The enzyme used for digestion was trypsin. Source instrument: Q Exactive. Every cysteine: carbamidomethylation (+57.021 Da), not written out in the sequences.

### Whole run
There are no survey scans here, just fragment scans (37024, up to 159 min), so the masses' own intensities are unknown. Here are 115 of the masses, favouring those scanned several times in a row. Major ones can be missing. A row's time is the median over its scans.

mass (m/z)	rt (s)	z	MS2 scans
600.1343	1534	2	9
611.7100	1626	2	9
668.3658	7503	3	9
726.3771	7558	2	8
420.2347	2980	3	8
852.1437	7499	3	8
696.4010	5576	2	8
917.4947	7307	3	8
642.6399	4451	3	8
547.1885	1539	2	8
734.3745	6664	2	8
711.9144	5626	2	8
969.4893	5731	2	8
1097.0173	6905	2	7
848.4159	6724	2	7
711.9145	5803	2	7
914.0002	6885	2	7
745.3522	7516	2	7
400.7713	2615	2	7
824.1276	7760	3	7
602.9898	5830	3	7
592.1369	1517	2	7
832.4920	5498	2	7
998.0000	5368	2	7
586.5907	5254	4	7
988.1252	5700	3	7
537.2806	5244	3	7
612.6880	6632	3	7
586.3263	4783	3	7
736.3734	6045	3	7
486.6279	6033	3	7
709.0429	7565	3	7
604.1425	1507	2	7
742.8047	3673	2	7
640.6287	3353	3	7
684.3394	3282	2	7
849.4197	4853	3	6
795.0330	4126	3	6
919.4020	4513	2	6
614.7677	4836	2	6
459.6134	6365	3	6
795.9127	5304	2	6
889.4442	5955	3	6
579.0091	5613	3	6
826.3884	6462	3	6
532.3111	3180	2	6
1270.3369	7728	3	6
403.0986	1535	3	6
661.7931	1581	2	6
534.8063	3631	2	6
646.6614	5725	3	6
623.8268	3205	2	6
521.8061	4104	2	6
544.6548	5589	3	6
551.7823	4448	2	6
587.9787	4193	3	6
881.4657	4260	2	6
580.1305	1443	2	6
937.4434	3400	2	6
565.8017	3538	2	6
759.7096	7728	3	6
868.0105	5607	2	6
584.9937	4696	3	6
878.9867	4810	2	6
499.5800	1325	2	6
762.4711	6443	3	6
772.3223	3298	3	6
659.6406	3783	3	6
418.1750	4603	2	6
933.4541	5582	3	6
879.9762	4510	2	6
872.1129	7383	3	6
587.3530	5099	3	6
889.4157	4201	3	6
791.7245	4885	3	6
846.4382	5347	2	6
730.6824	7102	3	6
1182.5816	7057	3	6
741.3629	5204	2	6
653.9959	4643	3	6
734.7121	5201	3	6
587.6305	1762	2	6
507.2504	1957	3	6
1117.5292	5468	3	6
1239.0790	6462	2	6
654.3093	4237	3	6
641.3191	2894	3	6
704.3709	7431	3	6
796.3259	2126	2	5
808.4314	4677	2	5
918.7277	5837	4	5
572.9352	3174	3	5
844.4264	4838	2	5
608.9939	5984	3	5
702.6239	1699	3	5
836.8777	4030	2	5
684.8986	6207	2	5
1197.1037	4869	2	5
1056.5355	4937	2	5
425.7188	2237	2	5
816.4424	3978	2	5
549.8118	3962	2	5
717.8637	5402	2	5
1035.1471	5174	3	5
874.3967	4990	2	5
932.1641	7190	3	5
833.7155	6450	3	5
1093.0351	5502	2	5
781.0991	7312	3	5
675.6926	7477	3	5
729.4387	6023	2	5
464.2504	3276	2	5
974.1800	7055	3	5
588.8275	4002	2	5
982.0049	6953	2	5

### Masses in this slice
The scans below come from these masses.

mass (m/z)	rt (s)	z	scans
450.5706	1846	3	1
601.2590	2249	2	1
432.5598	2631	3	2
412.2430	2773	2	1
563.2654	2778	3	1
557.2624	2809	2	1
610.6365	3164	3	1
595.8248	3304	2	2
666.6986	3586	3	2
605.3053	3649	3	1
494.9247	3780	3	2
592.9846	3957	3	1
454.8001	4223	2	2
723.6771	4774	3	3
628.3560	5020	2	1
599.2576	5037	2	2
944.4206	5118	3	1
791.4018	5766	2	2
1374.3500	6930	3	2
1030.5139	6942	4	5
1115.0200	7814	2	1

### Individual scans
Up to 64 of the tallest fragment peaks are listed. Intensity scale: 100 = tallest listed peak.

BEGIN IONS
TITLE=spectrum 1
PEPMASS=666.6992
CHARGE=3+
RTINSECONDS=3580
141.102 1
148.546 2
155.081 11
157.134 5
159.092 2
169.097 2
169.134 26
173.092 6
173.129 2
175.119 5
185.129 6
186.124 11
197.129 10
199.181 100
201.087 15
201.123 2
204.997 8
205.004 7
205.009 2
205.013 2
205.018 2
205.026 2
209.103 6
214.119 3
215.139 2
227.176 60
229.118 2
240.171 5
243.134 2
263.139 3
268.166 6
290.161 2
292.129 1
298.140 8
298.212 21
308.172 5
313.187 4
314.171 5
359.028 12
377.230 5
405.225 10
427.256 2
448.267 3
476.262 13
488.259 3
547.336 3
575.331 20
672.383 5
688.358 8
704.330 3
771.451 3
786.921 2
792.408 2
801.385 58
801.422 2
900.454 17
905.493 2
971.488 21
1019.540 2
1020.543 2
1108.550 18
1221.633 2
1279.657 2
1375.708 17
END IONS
Annotated peaks:
y1 +R	175.119
y4 +QNA	488.259
y6 +SE	704.330
y7 +P	801.385
y8 +V	900.454
y9 +A	971.488
y10 +H	1108.550
y11 +I	1221.633
y13 +PG	1375.708
y13(2+)	688.358
b2 +LL	227.176
b3 +A	298.212
b4 +E	427.256
a2	199.181
internal PG	155.081
internal LA-CO	157.134
internal PV-CO	169.134
internal AE-CO	173.092
internal LA	185.129
internal PV	197.129
internal AE	201.087
internal HA	209.103
internal PGI	268.166
internal AEP	298.140
internal GIH	308.172
internal LAE	314.171
internal PGIH	405.225
internal PGIHA	476.262
internal PGIHAV	575.331
Putative peptide: LLAEPVPGIHAVPSEQNAR - 99%

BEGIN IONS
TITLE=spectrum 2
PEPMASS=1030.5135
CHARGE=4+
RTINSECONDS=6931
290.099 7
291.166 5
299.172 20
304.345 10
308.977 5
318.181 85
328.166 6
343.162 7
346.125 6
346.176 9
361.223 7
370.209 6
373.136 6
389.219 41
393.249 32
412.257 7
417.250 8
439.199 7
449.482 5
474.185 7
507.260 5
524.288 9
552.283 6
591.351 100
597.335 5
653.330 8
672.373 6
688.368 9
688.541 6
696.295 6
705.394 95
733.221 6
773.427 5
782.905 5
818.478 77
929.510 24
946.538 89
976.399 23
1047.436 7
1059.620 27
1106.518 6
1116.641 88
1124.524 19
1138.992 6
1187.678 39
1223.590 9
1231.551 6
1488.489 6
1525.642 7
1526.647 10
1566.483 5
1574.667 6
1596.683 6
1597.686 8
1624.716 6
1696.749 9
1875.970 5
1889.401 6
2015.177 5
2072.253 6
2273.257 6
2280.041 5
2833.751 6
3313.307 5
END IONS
Annotated peaks:
y3 +FVK	393.249
y5 +PT	591.351
y6 +N	705.394
y7 +L	818.478
y8 +Q	946.538
y9 +I	1059.620
y10 +G	1116.641
y11 +A	1187.678
b3 +GFL	318.181
b4 +A	389.219
b5 +Y	552.283
b6 +T	653.330
b10	1124.524
b11 +V	1223.590
y6-NH3	688.368
y8-NH3	929.510
b10-H2O	1106.518
a4	361.223
a5	524.288
internal SSD	290.099
internal GIQ	299.172
internal PTF-H2O	328.166
internal DQV	343.162
internal TED	346.125
internal PTF	346.176
internal AGIQ	370.209
internal EDQ	373.136
internal GIQL	412.257
internal TEDQ	474.185
Putative peptide: GFLAYTEDQVVSSDFISDTHSSVFDALAGIQLNPTFVK - 90%

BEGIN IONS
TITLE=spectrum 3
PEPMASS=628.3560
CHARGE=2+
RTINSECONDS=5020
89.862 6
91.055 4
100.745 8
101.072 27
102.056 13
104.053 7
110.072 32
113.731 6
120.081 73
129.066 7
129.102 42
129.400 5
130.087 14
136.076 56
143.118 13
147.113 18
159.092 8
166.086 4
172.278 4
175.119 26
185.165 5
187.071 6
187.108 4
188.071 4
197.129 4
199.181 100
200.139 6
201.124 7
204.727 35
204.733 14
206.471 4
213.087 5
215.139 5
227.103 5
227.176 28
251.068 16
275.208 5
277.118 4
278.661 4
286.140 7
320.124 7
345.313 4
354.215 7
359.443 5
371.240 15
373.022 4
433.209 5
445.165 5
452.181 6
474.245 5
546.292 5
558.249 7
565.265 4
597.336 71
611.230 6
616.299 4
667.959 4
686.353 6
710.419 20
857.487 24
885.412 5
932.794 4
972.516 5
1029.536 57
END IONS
Annotated peaks:
y1 +R	175.119
y3 +PV	371.240
y5 +PE	597.336
y6 +L	710.419
y7 +F	857.487
y8 +D	972.516
y9 +G	1029.536
b2 +LL	227.176
b5 +GDF	546.292
y3-NH3	354.215
a2	199.181
internal PV	197.129
internal PE	227.103
internal LGD	286.140
internal GDF	320.124
internal LGDF	433.209
imm. E	102.056
imm. F	120.081
Putative peptide: LLGDFLPEPVR - 99%

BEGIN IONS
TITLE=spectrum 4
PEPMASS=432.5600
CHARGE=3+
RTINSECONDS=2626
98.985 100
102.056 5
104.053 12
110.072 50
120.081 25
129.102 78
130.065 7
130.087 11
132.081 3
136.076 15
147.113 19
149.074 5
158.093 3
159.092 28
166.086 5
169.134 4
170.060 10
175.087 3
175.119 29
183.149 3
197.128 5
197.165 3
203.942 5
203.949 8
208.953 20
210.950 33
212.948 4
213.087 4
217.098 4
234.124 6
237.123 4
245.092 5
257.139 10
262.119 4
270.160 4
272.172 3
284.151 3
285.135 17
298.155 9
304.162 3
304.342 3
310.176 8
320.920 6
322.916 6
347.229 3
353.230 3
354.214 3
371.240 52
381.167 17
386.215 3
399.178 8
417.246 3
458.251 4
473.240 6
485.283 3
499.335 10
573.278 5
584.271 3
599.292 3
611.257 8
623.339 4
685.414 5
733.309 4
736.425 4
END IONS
Annotated peaks:
y1 +R	175.119
y3 +PV	371.240
y4 +K	499.335
y5 +W	685.414
b2 +HF	285.135
b3 +N	399.178
b5 +PD	611.257
y1-NH3	158.093
y3-H2O	353.230
y3-NH3	354.214
b3-H2O	381.167
a2	257.139
imm. H	110.072
imm. F	120.081
imm. W	159.092
Putative peptide: HFNPDWKPVR - 99%

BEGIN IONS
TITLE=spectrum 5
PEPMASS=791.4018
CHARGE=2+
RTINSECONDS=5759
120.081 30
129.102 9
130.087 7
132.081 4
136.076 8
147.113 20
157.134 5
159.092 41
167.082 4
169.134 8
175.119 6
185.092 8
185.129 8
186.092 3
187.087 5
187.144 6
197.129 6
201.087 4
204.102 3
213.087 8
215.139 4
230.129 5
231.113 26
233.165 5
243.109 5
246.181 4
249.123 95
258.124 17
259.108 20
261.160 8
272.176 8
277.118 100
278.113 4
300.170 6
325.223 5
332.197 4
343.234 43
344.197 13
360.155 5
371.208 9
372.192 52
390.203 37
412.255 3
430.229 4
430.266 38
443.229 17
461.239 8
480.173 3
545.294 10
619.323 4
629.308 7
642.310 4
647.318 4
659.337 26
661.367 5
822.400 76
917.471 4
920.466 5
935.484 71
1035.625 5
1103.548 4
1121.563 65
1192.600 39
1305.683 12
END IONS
Annotated peaks:
y1 +K	147.113
y2 +V	246.181
y3 +P	343.234
y4 +S	430.266
y5 +D	545.294
y6 +N	659.337
y7 +Y	822.400
y8 +L	935.484
y9 +W	1121.563
y10 +A	1192.600
y11 +L	1305.683
b2 +EF	277.118
b3 +L	390.203
b4 +A	461.239
b5 +W	647.318
y1-H2O	129.102
y1-NH3	130.087
y3-H2O	325.223
y4-H2O	412.255
y6-NH3	642.310
y8-H2O	917.471
y9-H2O	1103.548
b2-H2O	259.108
b3-H2O	372.192
b4-H2O	443.229
b5-H2O	629.308
a2	249.123
a5	619.323
internal LA-CO	157.134
internal SP-H2O	167.082
internal PV-CO	169.134
internal SP	185.092
internal LA	185.129
internal PV	197.129
internal AW-CO	230.129
internal FL-CO	233.165
internal AW	258.124
internal FL	261.160
internal WL-CO	272.176
internal YN	278.113
internal WL	300.170
internal FLA	332.197
internal LAW	371.208
internal YNDS	480.173
imm. F	120.081
imm. Y	136.076
imm. W	159.092
Putative peptide: EFLAWLYNDSPVK - 99%

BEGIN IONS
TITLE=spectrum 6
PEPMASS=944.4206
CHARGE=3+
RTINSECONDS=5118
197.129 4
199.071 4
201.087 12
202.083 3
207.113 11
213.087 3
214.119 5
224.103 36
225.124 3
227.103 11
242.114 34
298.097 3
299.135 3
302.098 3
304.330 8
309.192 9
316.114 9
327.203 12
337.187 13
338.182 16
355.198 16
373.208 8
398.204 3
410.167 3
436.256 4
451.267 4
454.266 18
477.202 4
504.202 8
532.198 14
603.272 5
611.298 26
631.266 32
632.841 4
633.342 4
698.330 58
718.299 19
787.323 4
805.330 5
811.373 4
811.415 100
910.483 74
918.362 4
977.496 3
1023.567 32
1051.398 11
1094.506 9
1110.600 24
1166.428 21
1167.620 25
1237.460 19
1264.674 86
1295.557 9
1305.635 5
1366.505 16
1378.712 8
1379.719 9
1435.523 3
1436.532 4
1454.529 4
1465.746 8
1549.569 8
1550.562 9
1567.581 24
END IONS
Annotated peaks:
y2 +YR	338.182
y3 +L	451.267
y4 +C	611.298
y5 +S	698.330
y6 +L	811.415
y7 +V	910.483
y8 +L	1023.567
y9 +S	1110.600
y10 +G	1167.620
y11 +P	1264.674
y11(2+)	632.841
y12 +N	1378.712
y13 +S	1465.746
b4	532.198
b5 +V	631.266
b6 +S	718.299
b7 +S	805.330
b9 +MD	1051.398
b10 +D	1166.428
b11 +A	1237.460
b12 +E	1366.505
b14 +SN	1567.581
b7-H2O	787.323
b8-H2O	918.362
b13-H2O	1435.523
b14-H2O	1549.569
b14-NH3	1550.562
a2	207.113
a4	504.202
a5	603.272
internal AE	201.087
internal SN	202.083
internal PGS-H2O	224.103
internal PGS	242.114
internal CH	298.097
internal SNP	299.135
internal DDA	302.098
internal DAE	316.114
internal PGSL	355.198
internal PGSLV	454.266
y11(2+) iso1	633.342
y12 iso1	1379.719
b13-H2O iso1	1436.532
Putative peptide: SFCHVSSMDDAESNPGSLVLSCLYR - 99%

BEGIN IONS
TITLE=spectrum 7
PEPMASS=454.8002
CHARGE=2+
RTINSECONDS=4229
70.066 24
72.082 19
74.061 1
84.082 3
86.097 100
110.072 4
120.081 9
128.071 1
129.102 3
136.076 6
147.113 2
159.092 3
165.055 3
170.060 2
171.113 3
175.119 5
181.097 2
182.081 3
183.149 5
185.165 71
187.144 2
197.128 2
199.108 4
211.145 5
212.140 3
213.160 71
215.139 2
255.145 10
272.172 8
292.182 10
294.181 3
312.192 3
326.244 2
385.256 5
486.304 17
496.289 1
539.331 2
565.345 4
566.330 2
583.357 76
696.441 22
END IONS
Annotated peaks:
y1 +R	175.119
y4 +PTL	486.304
y5 +P	583.357
y5(2+)	292.182
y6 +I	696.441
b2 +IV	213.160
b3 +I	326.244
y5-H2O	565.345
y5-NH3	566.330
a2	185.165
internal PT-CO	171.113
internal PT-H2O	181.097
internal IP-CO	183.149
internal TL-CO	187.144
internal TL-H2O	197.128
internal PT	199.108
internal IP	211.145
internal TL	215.139
internal PTL-H2O	294.181
internal PTL	312.192
imm. P	70.066
imm. V	72.082
imm. T	74.061
imm. L/I	86.097
Putative peptide: IVIPPTLR - 65%; else something unlisted - 35%

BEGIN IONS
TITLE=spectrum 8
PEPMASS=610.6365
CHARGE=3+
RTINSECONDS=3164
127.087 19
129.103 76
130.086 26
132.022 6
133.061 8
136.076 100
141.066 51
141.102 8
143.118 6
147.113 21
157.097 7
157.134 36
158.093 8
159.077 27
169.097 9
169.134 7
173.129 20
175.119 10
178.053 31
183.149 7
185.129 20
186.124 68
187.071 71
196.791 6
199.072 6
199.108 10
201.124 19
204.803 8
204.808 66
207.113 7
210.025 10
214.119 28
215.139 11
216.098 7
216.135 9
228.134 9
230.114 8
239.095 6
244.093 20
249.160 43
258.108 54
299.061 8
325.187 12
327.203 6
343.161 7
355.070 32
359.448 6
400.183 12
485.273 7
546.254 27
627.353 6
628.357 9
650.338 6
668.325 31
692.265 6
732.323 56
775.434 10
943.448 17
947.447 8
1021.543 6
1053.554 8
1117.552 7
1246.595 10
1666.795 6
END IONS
Annotated peaks:
y1 +K	147.113
y6	732.323
y8 +SK	947.447
y10 +GL	1117.552
y11 +E	1246.595
b2 +AD	187.071
b3 +A	258.108
y1-H2O	129.103
y1-NH3	130.086
y6-CH4SO	668.325
y10-CH4SO	1053.554
a2	159.077
a3	230.114
internal INV	327.203
internal NVE	343.161
internal NVEG	400.183
Putative peptide: ADAINVEGLSKPPEM(+15.99)DK - 90%

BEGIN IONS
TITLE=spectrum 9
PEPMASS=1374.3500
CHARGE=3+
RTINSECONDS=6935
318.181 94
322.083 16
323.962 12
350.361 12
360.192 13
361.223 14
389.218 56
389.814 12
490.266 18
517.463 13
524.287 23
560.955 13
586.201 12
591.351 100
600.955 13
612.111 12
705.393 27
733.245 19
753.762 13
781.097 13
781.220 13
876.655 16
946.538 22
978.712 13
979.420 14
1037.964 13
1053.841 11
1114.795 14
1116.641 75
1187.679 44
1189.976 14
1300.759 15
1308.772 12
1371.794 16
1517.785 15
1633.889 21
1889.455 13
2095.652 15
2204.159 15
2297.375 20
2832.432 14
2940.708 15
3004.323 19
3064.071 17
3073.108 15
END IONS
Annotated peaks:
y5	591.351
y6 +N	705.393
y8 +QL	946.538
y10 +GI	1116.641
y11 +A	1187.679
y12 +L	1300.759
y13 +A	1371.794
y15 +FD	1633.889
b3 +GFL	318.181
b4 +A	389.218
a4	361.223
Putative peptide: GFLAYTEDQVVSSDFISDTHSSVFDALAGIQLNPTFVK via the M+2 peak - 90%

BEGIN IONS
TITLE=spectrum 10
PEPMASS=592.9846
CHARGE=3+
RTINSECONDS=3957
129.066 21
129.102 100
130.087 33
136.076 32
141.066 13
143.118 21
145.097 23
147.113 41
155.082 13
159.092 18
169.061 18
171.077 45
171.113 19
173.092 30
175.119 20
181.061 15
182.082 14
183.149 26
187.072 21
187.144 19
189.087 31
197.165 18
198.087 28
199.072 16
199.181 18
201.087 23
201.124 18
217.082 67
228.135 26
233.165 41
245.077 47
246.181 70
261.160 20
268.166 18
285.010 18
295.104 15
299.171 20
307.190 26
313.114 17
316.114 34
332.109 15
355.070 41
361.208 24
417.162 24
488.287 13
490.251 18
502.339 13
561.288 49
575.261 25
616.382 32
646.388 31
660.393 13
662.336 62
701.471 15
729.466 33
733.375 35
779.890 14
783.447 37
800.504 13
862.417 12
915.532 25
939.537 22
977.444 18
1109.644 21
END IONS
Annotated peaks:
y1 +K	147.113
y2 +V	246.181
y3 +D	361.208
y4 +E	490.251
y5 +A	561.288
y6 +T	662.336
y7 +A	733.375
y8 +E	862.417
y9 +D	977.444
b4	502.339
b6 +GG	616.382
b7 +L	729.466
b8 +A	800.504
b9 +D	915.532
y1-H2O	129.102
y1-NH3	130.087
a7	701.471
internal IGG	228.135
internal GGLA	299.171
internal ADE	316.114
internal DEAT	417.162
Putative peptide: KIFIGGLADEATAEDVK - 99%

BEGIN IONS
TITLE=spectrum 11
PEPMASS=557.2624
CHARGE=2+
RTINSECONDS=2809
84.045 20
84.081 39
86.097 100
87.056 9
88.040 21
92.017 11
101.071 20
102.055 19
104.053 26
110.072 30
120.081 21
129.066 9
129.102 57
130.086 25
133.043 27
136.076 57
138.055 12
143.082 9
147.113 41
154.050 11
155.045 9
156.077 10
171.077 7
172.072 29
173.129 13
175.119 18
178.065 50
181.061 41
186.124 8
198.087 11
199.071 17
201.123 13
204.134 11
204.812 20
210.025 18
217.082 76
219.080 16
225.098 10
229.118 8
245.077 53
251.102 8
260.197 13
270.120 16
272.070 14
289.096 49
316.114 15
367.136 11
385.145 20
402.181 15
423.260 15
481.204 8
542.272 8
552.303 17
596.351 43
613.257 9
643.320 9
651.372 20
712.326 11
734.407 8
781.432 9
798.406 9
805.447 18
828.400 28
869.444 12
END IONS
Annotated peaks:
y1 +K	147.113
y2 +L	260.197
y3 +Y	423.260
y4 +E	552.303
y5 +V	651.372
y6 +M(+15.99)	798.406
y7 +A	869.444
b2 +DE	245.077
b3 +A	316.114
y1-H2O	129.102
y1-NH3	130.086
y6-CH4SO	734.407
y7-CH4SO	805.447
a1	88.040
a2	217.082
imm. E-H2O	84.045
imm. K-NH3	84.081
imm. L/I	86.097
imm. E	102.055
imm. M	104.053
imm. Y	136.076
Putative peptide: DEAM(+15.99)VEYLK - 99%

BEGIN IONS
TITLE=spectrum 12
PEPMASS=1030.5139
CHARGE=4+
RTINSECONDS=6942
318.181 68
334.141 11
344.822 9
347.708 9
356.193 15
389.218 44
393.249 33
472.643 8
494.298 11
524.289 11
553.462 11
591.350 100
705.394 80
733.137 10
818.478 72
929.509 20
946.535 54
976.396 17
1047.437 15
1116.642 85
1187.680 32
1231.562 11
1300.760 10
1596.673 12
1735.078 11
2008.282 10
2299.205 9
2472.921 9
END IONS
Same precursor as scan 2 and at about the same time. Recurring here: that scan's b4, y3, y5, y6, y7, y8, y10 and y11.
Annotated peaks:
y3 +FVK	393.249
y4 +T	494.298
y5 +P	591.350
y6 +N	705.394
y7 +L	818.478
y8 +Q	946.535
y10 +GI	1116.642
y11 +A	1187.680
y12 +L	1300.760
b3 +GFL	318.181
b4 +A	389.218
y8-NH3	929.509
internal FDA	334.141
internal QLN	356.193
Putative peptide: GFLAYTEDQVVSSDFISDTHSSVFDALAGIQLNPTFVK - 90%

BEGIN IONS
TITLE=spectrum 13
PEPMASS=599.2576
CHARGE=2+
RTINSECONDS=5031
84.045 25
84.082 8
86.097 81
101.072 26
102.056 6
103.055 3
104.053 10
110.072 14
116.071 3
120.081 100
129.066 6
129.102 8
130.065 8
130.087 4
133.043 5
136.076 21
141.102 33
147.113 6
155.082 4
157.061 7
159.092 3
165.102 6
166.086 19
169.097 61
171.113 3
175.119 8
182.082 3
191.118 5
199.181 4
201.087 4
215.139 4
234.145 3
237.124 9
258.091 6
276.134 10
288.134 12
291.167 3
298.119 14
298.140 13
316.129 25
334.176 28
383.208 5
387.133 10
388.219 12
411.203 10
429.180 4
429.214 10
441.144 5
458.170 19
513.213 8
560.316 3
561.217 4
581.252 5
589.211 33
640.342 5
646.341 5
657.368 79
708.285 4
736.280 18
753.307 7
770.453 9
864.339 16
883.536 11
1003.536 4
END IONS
Annotated peaks:
y1 +F	166.086
y2 +A	237.124
y3 +P	334.176
b2 +CP	258.091
b3 +E	387.133
b4 +A	458.170
b5 +M	589.211
b6 +F	736.280
b7 +Q	864.339
a1	133.043
a5	561.217
a6	708.285
internal PEA	298.140
internal PEAM	429.180
imm. E-H2O	84.045
imm. Q	101.072
imm. E	102.056
imm. M	104.053
imm. F	120.081
Putative peptide: CPEAMFQPAF - 99%

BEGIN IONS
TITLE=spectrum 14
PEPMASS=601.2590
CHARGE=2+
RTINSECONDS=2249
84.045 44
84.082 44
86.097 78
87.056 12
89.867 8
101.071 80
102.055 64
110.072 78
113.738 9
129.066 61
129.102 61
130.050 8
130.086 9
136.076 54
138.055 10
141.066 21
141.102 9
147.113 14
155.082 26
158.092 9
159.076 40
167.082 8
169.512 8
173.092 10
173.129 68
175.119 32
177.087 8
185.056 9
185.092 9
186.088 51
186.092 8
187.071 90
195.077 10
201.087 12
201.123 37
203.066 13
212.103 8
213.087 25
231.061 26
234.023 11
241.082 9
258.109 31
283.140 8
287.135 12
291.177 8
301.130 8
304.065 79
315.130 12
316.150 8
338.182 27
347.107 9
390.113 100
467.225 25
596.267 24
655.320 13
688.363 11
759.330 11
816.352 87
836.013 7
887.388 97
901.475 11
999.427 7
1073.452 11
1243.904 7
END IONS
Annotated peaks:
y2 +RY	338.182
y3 +E	467.225
y4 +E	596.267
y5 +Y	759.330
y6 +G	816.352
y7 +A	887.388
y9 +GE	1073.452
b2 +GA	129.066
b3 +G	186.088
b4 +E	315.130
a2	101.071
a3	158.092
a4	287.135
internal AGE	258.109
imm. E-H2O	84.045
imm. E	102.055
imm. Y	136.076
Putative peptide: GAGEAGYEERY - 99%

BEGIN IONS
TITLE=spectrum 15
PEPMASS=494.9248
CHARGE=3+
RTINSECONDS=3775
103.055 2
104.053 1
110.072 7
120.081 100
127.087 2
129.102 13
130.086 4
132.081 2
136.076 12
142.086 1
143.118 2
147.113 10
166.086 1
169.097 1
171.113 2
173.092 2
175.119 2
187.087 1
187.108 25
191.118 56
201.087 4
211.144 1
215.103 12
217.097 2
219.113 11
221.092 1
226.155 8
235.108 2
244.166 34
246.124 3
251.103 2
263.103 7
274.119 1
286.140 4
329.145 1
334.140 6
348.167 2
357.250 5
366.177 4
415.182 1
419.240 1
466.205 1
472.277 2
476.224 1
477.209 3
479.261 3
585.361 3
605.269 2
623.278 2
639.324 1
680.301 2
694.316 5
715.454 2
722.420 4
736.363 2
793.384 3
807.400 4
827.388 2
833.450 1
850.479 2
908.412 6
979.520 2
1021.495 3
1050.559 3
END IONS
Annotated peaks:
y1 +K	147.113
y2 +P	244.166
y3 +I	357.250
y4 +D	472.277
y5 +L	585.361
y6 +H	722.420
y7 +Q	850.479
y8 +E	979.520
y9 +A	1050.559
b2 +AF	219.113
b3 +D	334.140
y1-H2O	129.102
y1-NH3	130.086
y2-H2O	226.155
y7-NH3	833.450
a2	191.118
internal VA-CO	143.118
internal VA	171.113
internal AE-CO	173.092
internal DV-CO	187.108
internal AE	201.087
internal IP	211.144
internal DV	215.103
internal FD-CO	235.108
internal FD	263.103
internal DVA	286.140
internal AEQ	329.145
internal HLD	366.177
internal DVAE	415.182
internal AEQH	466.205
internal HLDI	479.261
imm. H	110.072
imm. F	120.081
Putative peptide: AFDVAEQHLDIPK - 99%

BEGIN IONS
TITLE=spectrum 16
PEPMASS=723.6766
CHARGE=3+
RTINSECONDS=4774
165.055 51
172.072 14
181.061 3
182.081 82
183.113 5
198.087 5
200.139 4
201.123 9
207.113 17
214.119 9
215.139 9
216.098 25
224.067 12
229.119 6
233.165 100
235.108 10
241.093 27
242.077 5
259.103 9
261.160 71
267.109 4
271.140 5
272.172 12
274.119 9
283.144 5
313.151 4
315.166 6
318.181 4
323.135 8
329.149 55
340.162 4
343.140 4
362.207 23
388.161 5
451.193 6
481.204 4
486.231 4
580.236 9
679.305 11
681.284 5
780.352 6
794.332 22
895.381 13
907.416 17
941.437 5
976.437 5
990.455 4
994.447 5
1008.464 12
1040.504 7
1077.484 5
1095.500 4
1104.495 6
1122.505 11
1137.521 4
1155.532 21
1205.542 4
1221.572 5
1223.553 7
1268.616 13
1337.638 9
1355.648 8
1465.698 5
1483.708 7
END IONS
Annotated peaks:
y1 +Y	182.081
y2 +F	329.149
b2 +FL	261.160
b3 +T	362.207
b8	941.437
b9 +V	1040.504
b10 +D	1155.532
b11 +I	1268.616
b12 +S	1355.648
b13 +Q	1483.708
b10-H2O	1137.521
b12-H2O	1337.638
b13-H2O	1465.698
a2	233.165
internal NG	172.072
internal IS-H2O	183.113
internal SQ-H2O	198.087
internal IS	201.123
internal SF-CO	207.113
internal VN	214.119
internal LT	215.139
internal SQ	216.098
internal EV	229.119
internal SF	235.108
internal NGS-H2O	241.093
internal NGS	259.103
internal EH	267.109
internal VNG	271.140
internal SQV	315.166
internal PSEH	451.193
internal HEVD	481.204
internal PSEHE	580.236
internal PSEHEV	679.305
Putative peptide: FLTPSEHEVDISQVNGSFY - 99%

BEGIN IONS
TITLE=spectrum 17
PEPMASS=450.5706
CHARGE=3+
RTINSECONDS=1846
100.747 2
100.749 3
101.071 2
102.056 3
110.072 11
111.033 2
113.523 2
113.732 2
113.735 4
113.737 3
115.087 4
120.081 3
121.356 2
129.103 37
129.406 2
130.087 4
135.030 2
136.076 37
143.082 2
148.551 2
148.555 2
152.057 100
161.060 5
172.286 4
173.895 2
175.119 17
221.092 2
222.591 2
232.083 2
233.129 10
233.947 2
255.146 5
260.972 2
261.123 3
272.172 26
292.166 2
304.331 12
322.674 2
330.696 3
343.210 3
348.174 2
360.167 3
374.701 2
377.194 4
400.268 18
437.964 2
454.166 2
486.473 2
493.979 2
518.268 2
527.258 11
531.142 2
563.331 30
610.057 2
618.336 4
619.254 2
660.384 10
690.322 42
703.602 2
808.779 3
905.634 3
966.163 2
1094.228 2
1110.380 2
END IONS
Annotated peaks:
y1 +R	175.119
y2 +P	272.172
y3 +K	400.268
y4 +Y	563.331
y5 +P	660.384
y5(2+)	330.696
b2 +YG	221.092
b3 +R	377.194
b6 +PTD	690.322
y2-NH3	255.146
b3-NH3	360.167
imm. Y	136.076
Putative peptide: YGRPTDPYKPR - 99%

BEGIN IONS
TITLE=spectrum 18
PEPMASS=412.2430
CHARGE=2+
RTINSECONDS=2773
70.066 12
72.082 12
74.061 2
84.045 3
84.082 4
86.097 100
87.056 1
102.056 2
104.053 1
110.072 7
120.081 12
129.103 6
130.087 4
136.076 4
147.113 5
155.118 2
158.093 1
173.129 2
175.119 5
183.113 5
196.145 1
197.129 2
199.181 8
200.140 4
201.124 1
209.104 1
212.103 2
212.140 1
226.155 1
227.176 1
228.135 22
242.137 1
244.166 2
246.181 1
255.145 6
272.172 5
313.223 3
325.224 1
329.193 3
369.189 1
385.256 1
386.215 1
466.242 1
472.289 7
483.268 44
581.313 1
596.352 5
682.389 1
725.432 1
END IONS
Annotated peaks:
y1 +R	175.119
y2 +P	272.172
y3 +N	386.215
y4 +P	483.268
y4(2+)	242.137
y5 +L	596.352
b3 +GGL	228.135
y1-NH3	158.093
y2-NH3	255.145
y3-NH3	369.189
y4-NH3	466.242
a2	87.056
a3	200.140
internal LL-CO	199.181
internal PN	212.103
internal LL	227.176
imm. P	70.066
imm. L/I	86.097
Putative peptide: GGLLPNPR - 99%

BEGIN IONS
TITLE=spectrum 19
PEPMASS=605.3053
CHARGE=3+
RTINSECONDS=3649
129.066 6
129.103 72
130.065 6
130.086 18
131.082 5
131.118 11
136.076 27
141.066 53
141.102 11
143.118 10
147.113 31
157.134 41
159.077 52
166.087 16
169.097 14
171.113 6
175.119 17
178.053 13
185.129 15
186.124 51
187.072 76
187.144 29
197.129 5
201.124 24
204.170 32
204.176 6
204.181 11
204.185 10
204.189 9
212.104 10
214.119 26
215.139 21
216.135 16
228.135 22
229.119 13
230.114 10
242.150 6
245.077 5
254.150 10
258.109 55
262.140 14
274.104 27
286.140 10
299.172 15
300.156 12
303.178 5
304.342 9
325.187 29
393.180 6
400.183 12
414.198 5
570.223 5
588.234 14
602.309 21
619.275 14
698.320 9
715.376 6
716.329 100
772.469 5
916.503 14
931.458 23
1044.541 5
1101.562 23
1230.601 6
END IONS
Compared with scan 8, the neutral mass is about 15.99 Da lighter. Shared peaks include scan 8's b2, b3 and y1. Moved by the same mass: that scan's y6 to 716.329, y8 to 931.458, y10 to 1101.562, y11 to 1230.601.
Annotated peaks:
y1 +K	147.113
y2 +D	262.140
y3 +M	393.180
y5 +PE	619.275
y6 +P	716.329
y8 +SK	931.458
y9 +L	1044.541
y10 +G	1101.562
y11 +E	1230.601
b2 +AD	187.072
b3 +A	258.109
y1-H2O	129.103
y1-NH3	130.086
y6-H2O	698.320
y7-NH3(2+)	414.198
a2	159.077
a3	230.114
internal VEG	286.140
internal AIN	299.172
internal DAI	300.156
internal NVEG	400.183
internal PPEMD	570.223
Putative peptide: ADAINVEGLSKPPEMDK - 99%

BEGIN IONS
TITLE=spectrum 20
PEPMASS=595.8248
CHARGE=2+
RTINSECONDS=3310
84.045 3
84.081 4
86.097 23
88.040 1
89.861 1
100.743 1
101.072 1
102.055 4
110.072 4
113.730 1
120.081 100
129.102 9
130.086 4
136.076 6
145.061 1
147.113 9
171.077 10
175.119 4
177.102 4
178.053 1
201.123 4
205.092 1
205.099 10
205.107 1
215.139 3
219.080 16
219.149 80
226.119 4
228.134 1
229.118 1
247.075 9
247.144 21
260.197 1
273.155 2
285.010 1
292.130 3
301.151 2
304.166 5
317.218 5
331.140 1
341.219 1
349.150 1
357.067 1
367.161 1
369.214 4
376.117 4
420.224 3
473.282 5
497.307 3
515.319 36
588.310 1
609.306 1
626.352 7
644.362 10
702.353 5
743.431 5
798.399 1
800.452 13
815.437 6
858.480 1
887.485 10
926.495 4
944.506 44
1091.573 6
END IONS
Annotated peaks:
y1 +K	147.113
y2 +L	260.197
y3 +G	317.218
y5 +PT	515.319
y6 +E	644.362
y7 +V	743.431
y8 +G	800.452
y9 +S	887.485
y10 +G	944.506
y11 +F	1091.573
b2 +VF	247.144
b3 +G	304.166
y1-H2O	129.102
y1-NH3	130.086
y5-H2O	497.307
y6-H2O	626.352
y10-H2O	926.495
a2	219.149
internal GS	145.061
internal FG-CO	177.102
internal VE-CO	201.123
internal FG	205.099
internal VE	229.118
internal FGS	292.130
internal GSGV	301.151
internal FGSG	349.150
internal PTGL	369.214
imm. E-H2O	84.045
imm. K-NH3	84.081
imm. L/I	86.097
imm. E	102.055
imm. F	120.081
Putative peptide: VFGSGVEPTGLK - 99%

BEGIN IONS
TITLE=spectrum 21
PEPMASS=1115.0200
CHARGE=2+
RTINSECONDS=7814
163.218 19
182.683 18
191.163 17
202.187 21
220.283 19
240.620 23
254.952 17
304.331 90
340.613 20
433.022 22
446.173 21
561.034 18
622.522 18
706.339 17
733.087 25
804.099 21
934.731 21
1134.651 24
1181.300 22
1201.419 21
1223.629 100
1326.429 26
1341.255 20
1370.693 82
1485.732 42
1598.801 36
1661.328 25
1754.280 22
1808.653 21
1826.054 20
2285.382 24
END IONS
Annotated peaks: none made
Putative peptide: not identified

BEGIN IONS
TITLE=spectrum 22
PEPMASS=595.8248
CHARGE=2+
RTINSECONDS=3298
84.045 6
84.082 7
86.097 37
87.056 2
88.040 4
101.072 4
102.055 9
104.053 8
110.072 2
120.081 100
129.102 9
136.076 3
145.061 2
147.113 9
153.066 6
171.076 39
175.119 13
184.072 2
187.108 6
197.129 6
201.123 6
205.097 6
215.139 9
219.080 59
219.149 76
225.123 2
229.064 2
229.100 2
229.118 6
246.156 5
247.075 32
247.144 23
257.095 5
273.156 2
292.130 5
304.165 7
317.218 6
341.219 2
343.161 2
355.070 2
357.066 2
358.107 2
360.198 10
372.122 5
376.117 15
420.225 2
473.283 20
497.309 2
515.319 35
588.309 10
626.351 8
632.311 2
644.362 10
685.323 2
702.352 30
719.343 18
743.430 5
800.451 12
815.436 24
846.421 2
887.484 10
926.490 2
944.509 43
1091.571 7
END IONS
The same precursor as scan 20 and at about the same time. Recurring here: that scan's y3, y5, y6, y7, y8, y9, y10 and y11.
Annotated peaks:
y1 +K	147.113
y3 +GL	317.218
y5 +PT	515.319
y6 +E	644.362
y7 +V	743.430
y8 +G	800.451
y9 +S	887.484
y10 +G	944.509
y11 +F	1091.571
b2 +VF	247.144
b3 +G	304.165
y1-H2O	129.102
y5-H2O	497.309
y6-H2O	626.351
y10-H2O	926.490
a2	219.149
internal GS	145.061
internal VE-CO	201.123
internal FG	205.097
internal VE	229.118
internal FGS	292.130
imm. E-H2O	84.045
imm. K-NH3	84.082
imm. L/I	86.097
imm. E	102.055
imm. F	120.081
Putative peptide: VFGSGVEPTGLK - 99%

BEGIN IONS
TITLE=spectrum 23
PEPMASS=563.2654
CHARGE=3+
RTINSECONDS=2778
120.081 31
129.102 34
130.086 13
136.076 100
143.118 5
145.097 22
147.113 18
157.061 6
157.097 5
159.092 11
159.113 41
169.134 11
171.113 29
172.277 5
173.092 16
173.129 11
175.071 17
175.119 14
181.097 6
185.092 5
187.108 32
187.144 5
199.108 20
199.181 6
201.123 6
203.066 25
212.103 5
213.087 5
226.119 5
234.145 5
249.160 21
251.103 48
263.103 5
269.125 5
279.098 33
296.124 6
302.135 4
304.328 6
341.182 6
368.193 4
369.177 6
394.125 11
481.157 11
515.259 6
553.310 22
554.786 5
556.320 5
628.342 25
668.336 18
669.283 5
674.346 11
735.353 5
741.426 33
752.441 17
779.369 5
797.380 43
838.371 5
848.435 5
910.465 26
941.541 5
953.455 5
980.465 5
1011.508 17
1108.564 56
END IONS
Annotated peaks:
y1 +K	147.113
y4 +SYR	553.310
y5 +D	668.336
y6 +E	797.380
y7 +I	910.465
y8 +T	1011.508
y9 +P	1108.564
y9(2+)	554.786
b2 +VS	187.108
b3 +D	302.135
y1-H2O	129.102
y1-NH3	130.086
y6-H2O	779.369
a2	159.113
internal PT-CO	171.113
internal SD-CO	175.071
internal PT-H2O	181.097
internal DP-CO	185.092
internal PT	199.108
internal SD	203.066
internal DP	213.087
internal SY	251.103
internal DY	279.098
internal DYD	394.125
internal SDYD	481.157
imm. Y	136.076
Putative peptide: VSDYDPTIEDSYRK - 99%

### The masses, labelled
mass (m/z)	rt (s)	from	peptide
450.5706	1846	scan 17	YGRPTDPYKPR
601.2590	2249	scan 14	GAGEAGYEERY
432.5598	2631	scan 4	HFNPDWKPVR
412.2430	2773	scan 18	GGLLPNPR
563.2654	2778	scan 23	VSDYDPTIEDSYRK
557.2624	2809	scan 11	DEAM(+15.99)VEYLK
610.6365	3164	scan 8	ADAINVEGLSKPPEM(+15.99)DK
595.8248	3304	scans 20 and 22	VFGSGVEPTGLK
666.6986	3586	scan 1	LLAEPVPGIHAVPSEQNAR
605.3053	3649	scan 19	ADAINVEGLSKPPEMDK
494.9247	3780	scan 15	AFDVAEQHLDIPK
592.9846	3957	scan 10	KIFIGGLADEATAEDVK
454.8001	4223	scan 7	IVIPPTLR (uncertain)
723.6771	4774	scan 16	FLTPSEHEVDISQVNGSFY
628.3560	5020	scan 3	LLGDFLPEPVR
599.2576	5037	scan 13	CPEAMFQPAF
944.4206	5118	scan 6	SFCHVSSMDDAESNPGSLVLSCLYR
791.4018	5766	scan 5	EFLAWLYNDSPVK
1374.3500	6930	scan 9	GFLAYTEDQVVSSDFISDTHSSVFDALAGIQLNPTFVK via the M+2 peak
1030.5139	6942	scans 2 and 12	GFLAYTEDQVVSSDFISDTHSSVFDALAGIQLNPTFVK
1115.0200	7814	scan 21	not assigned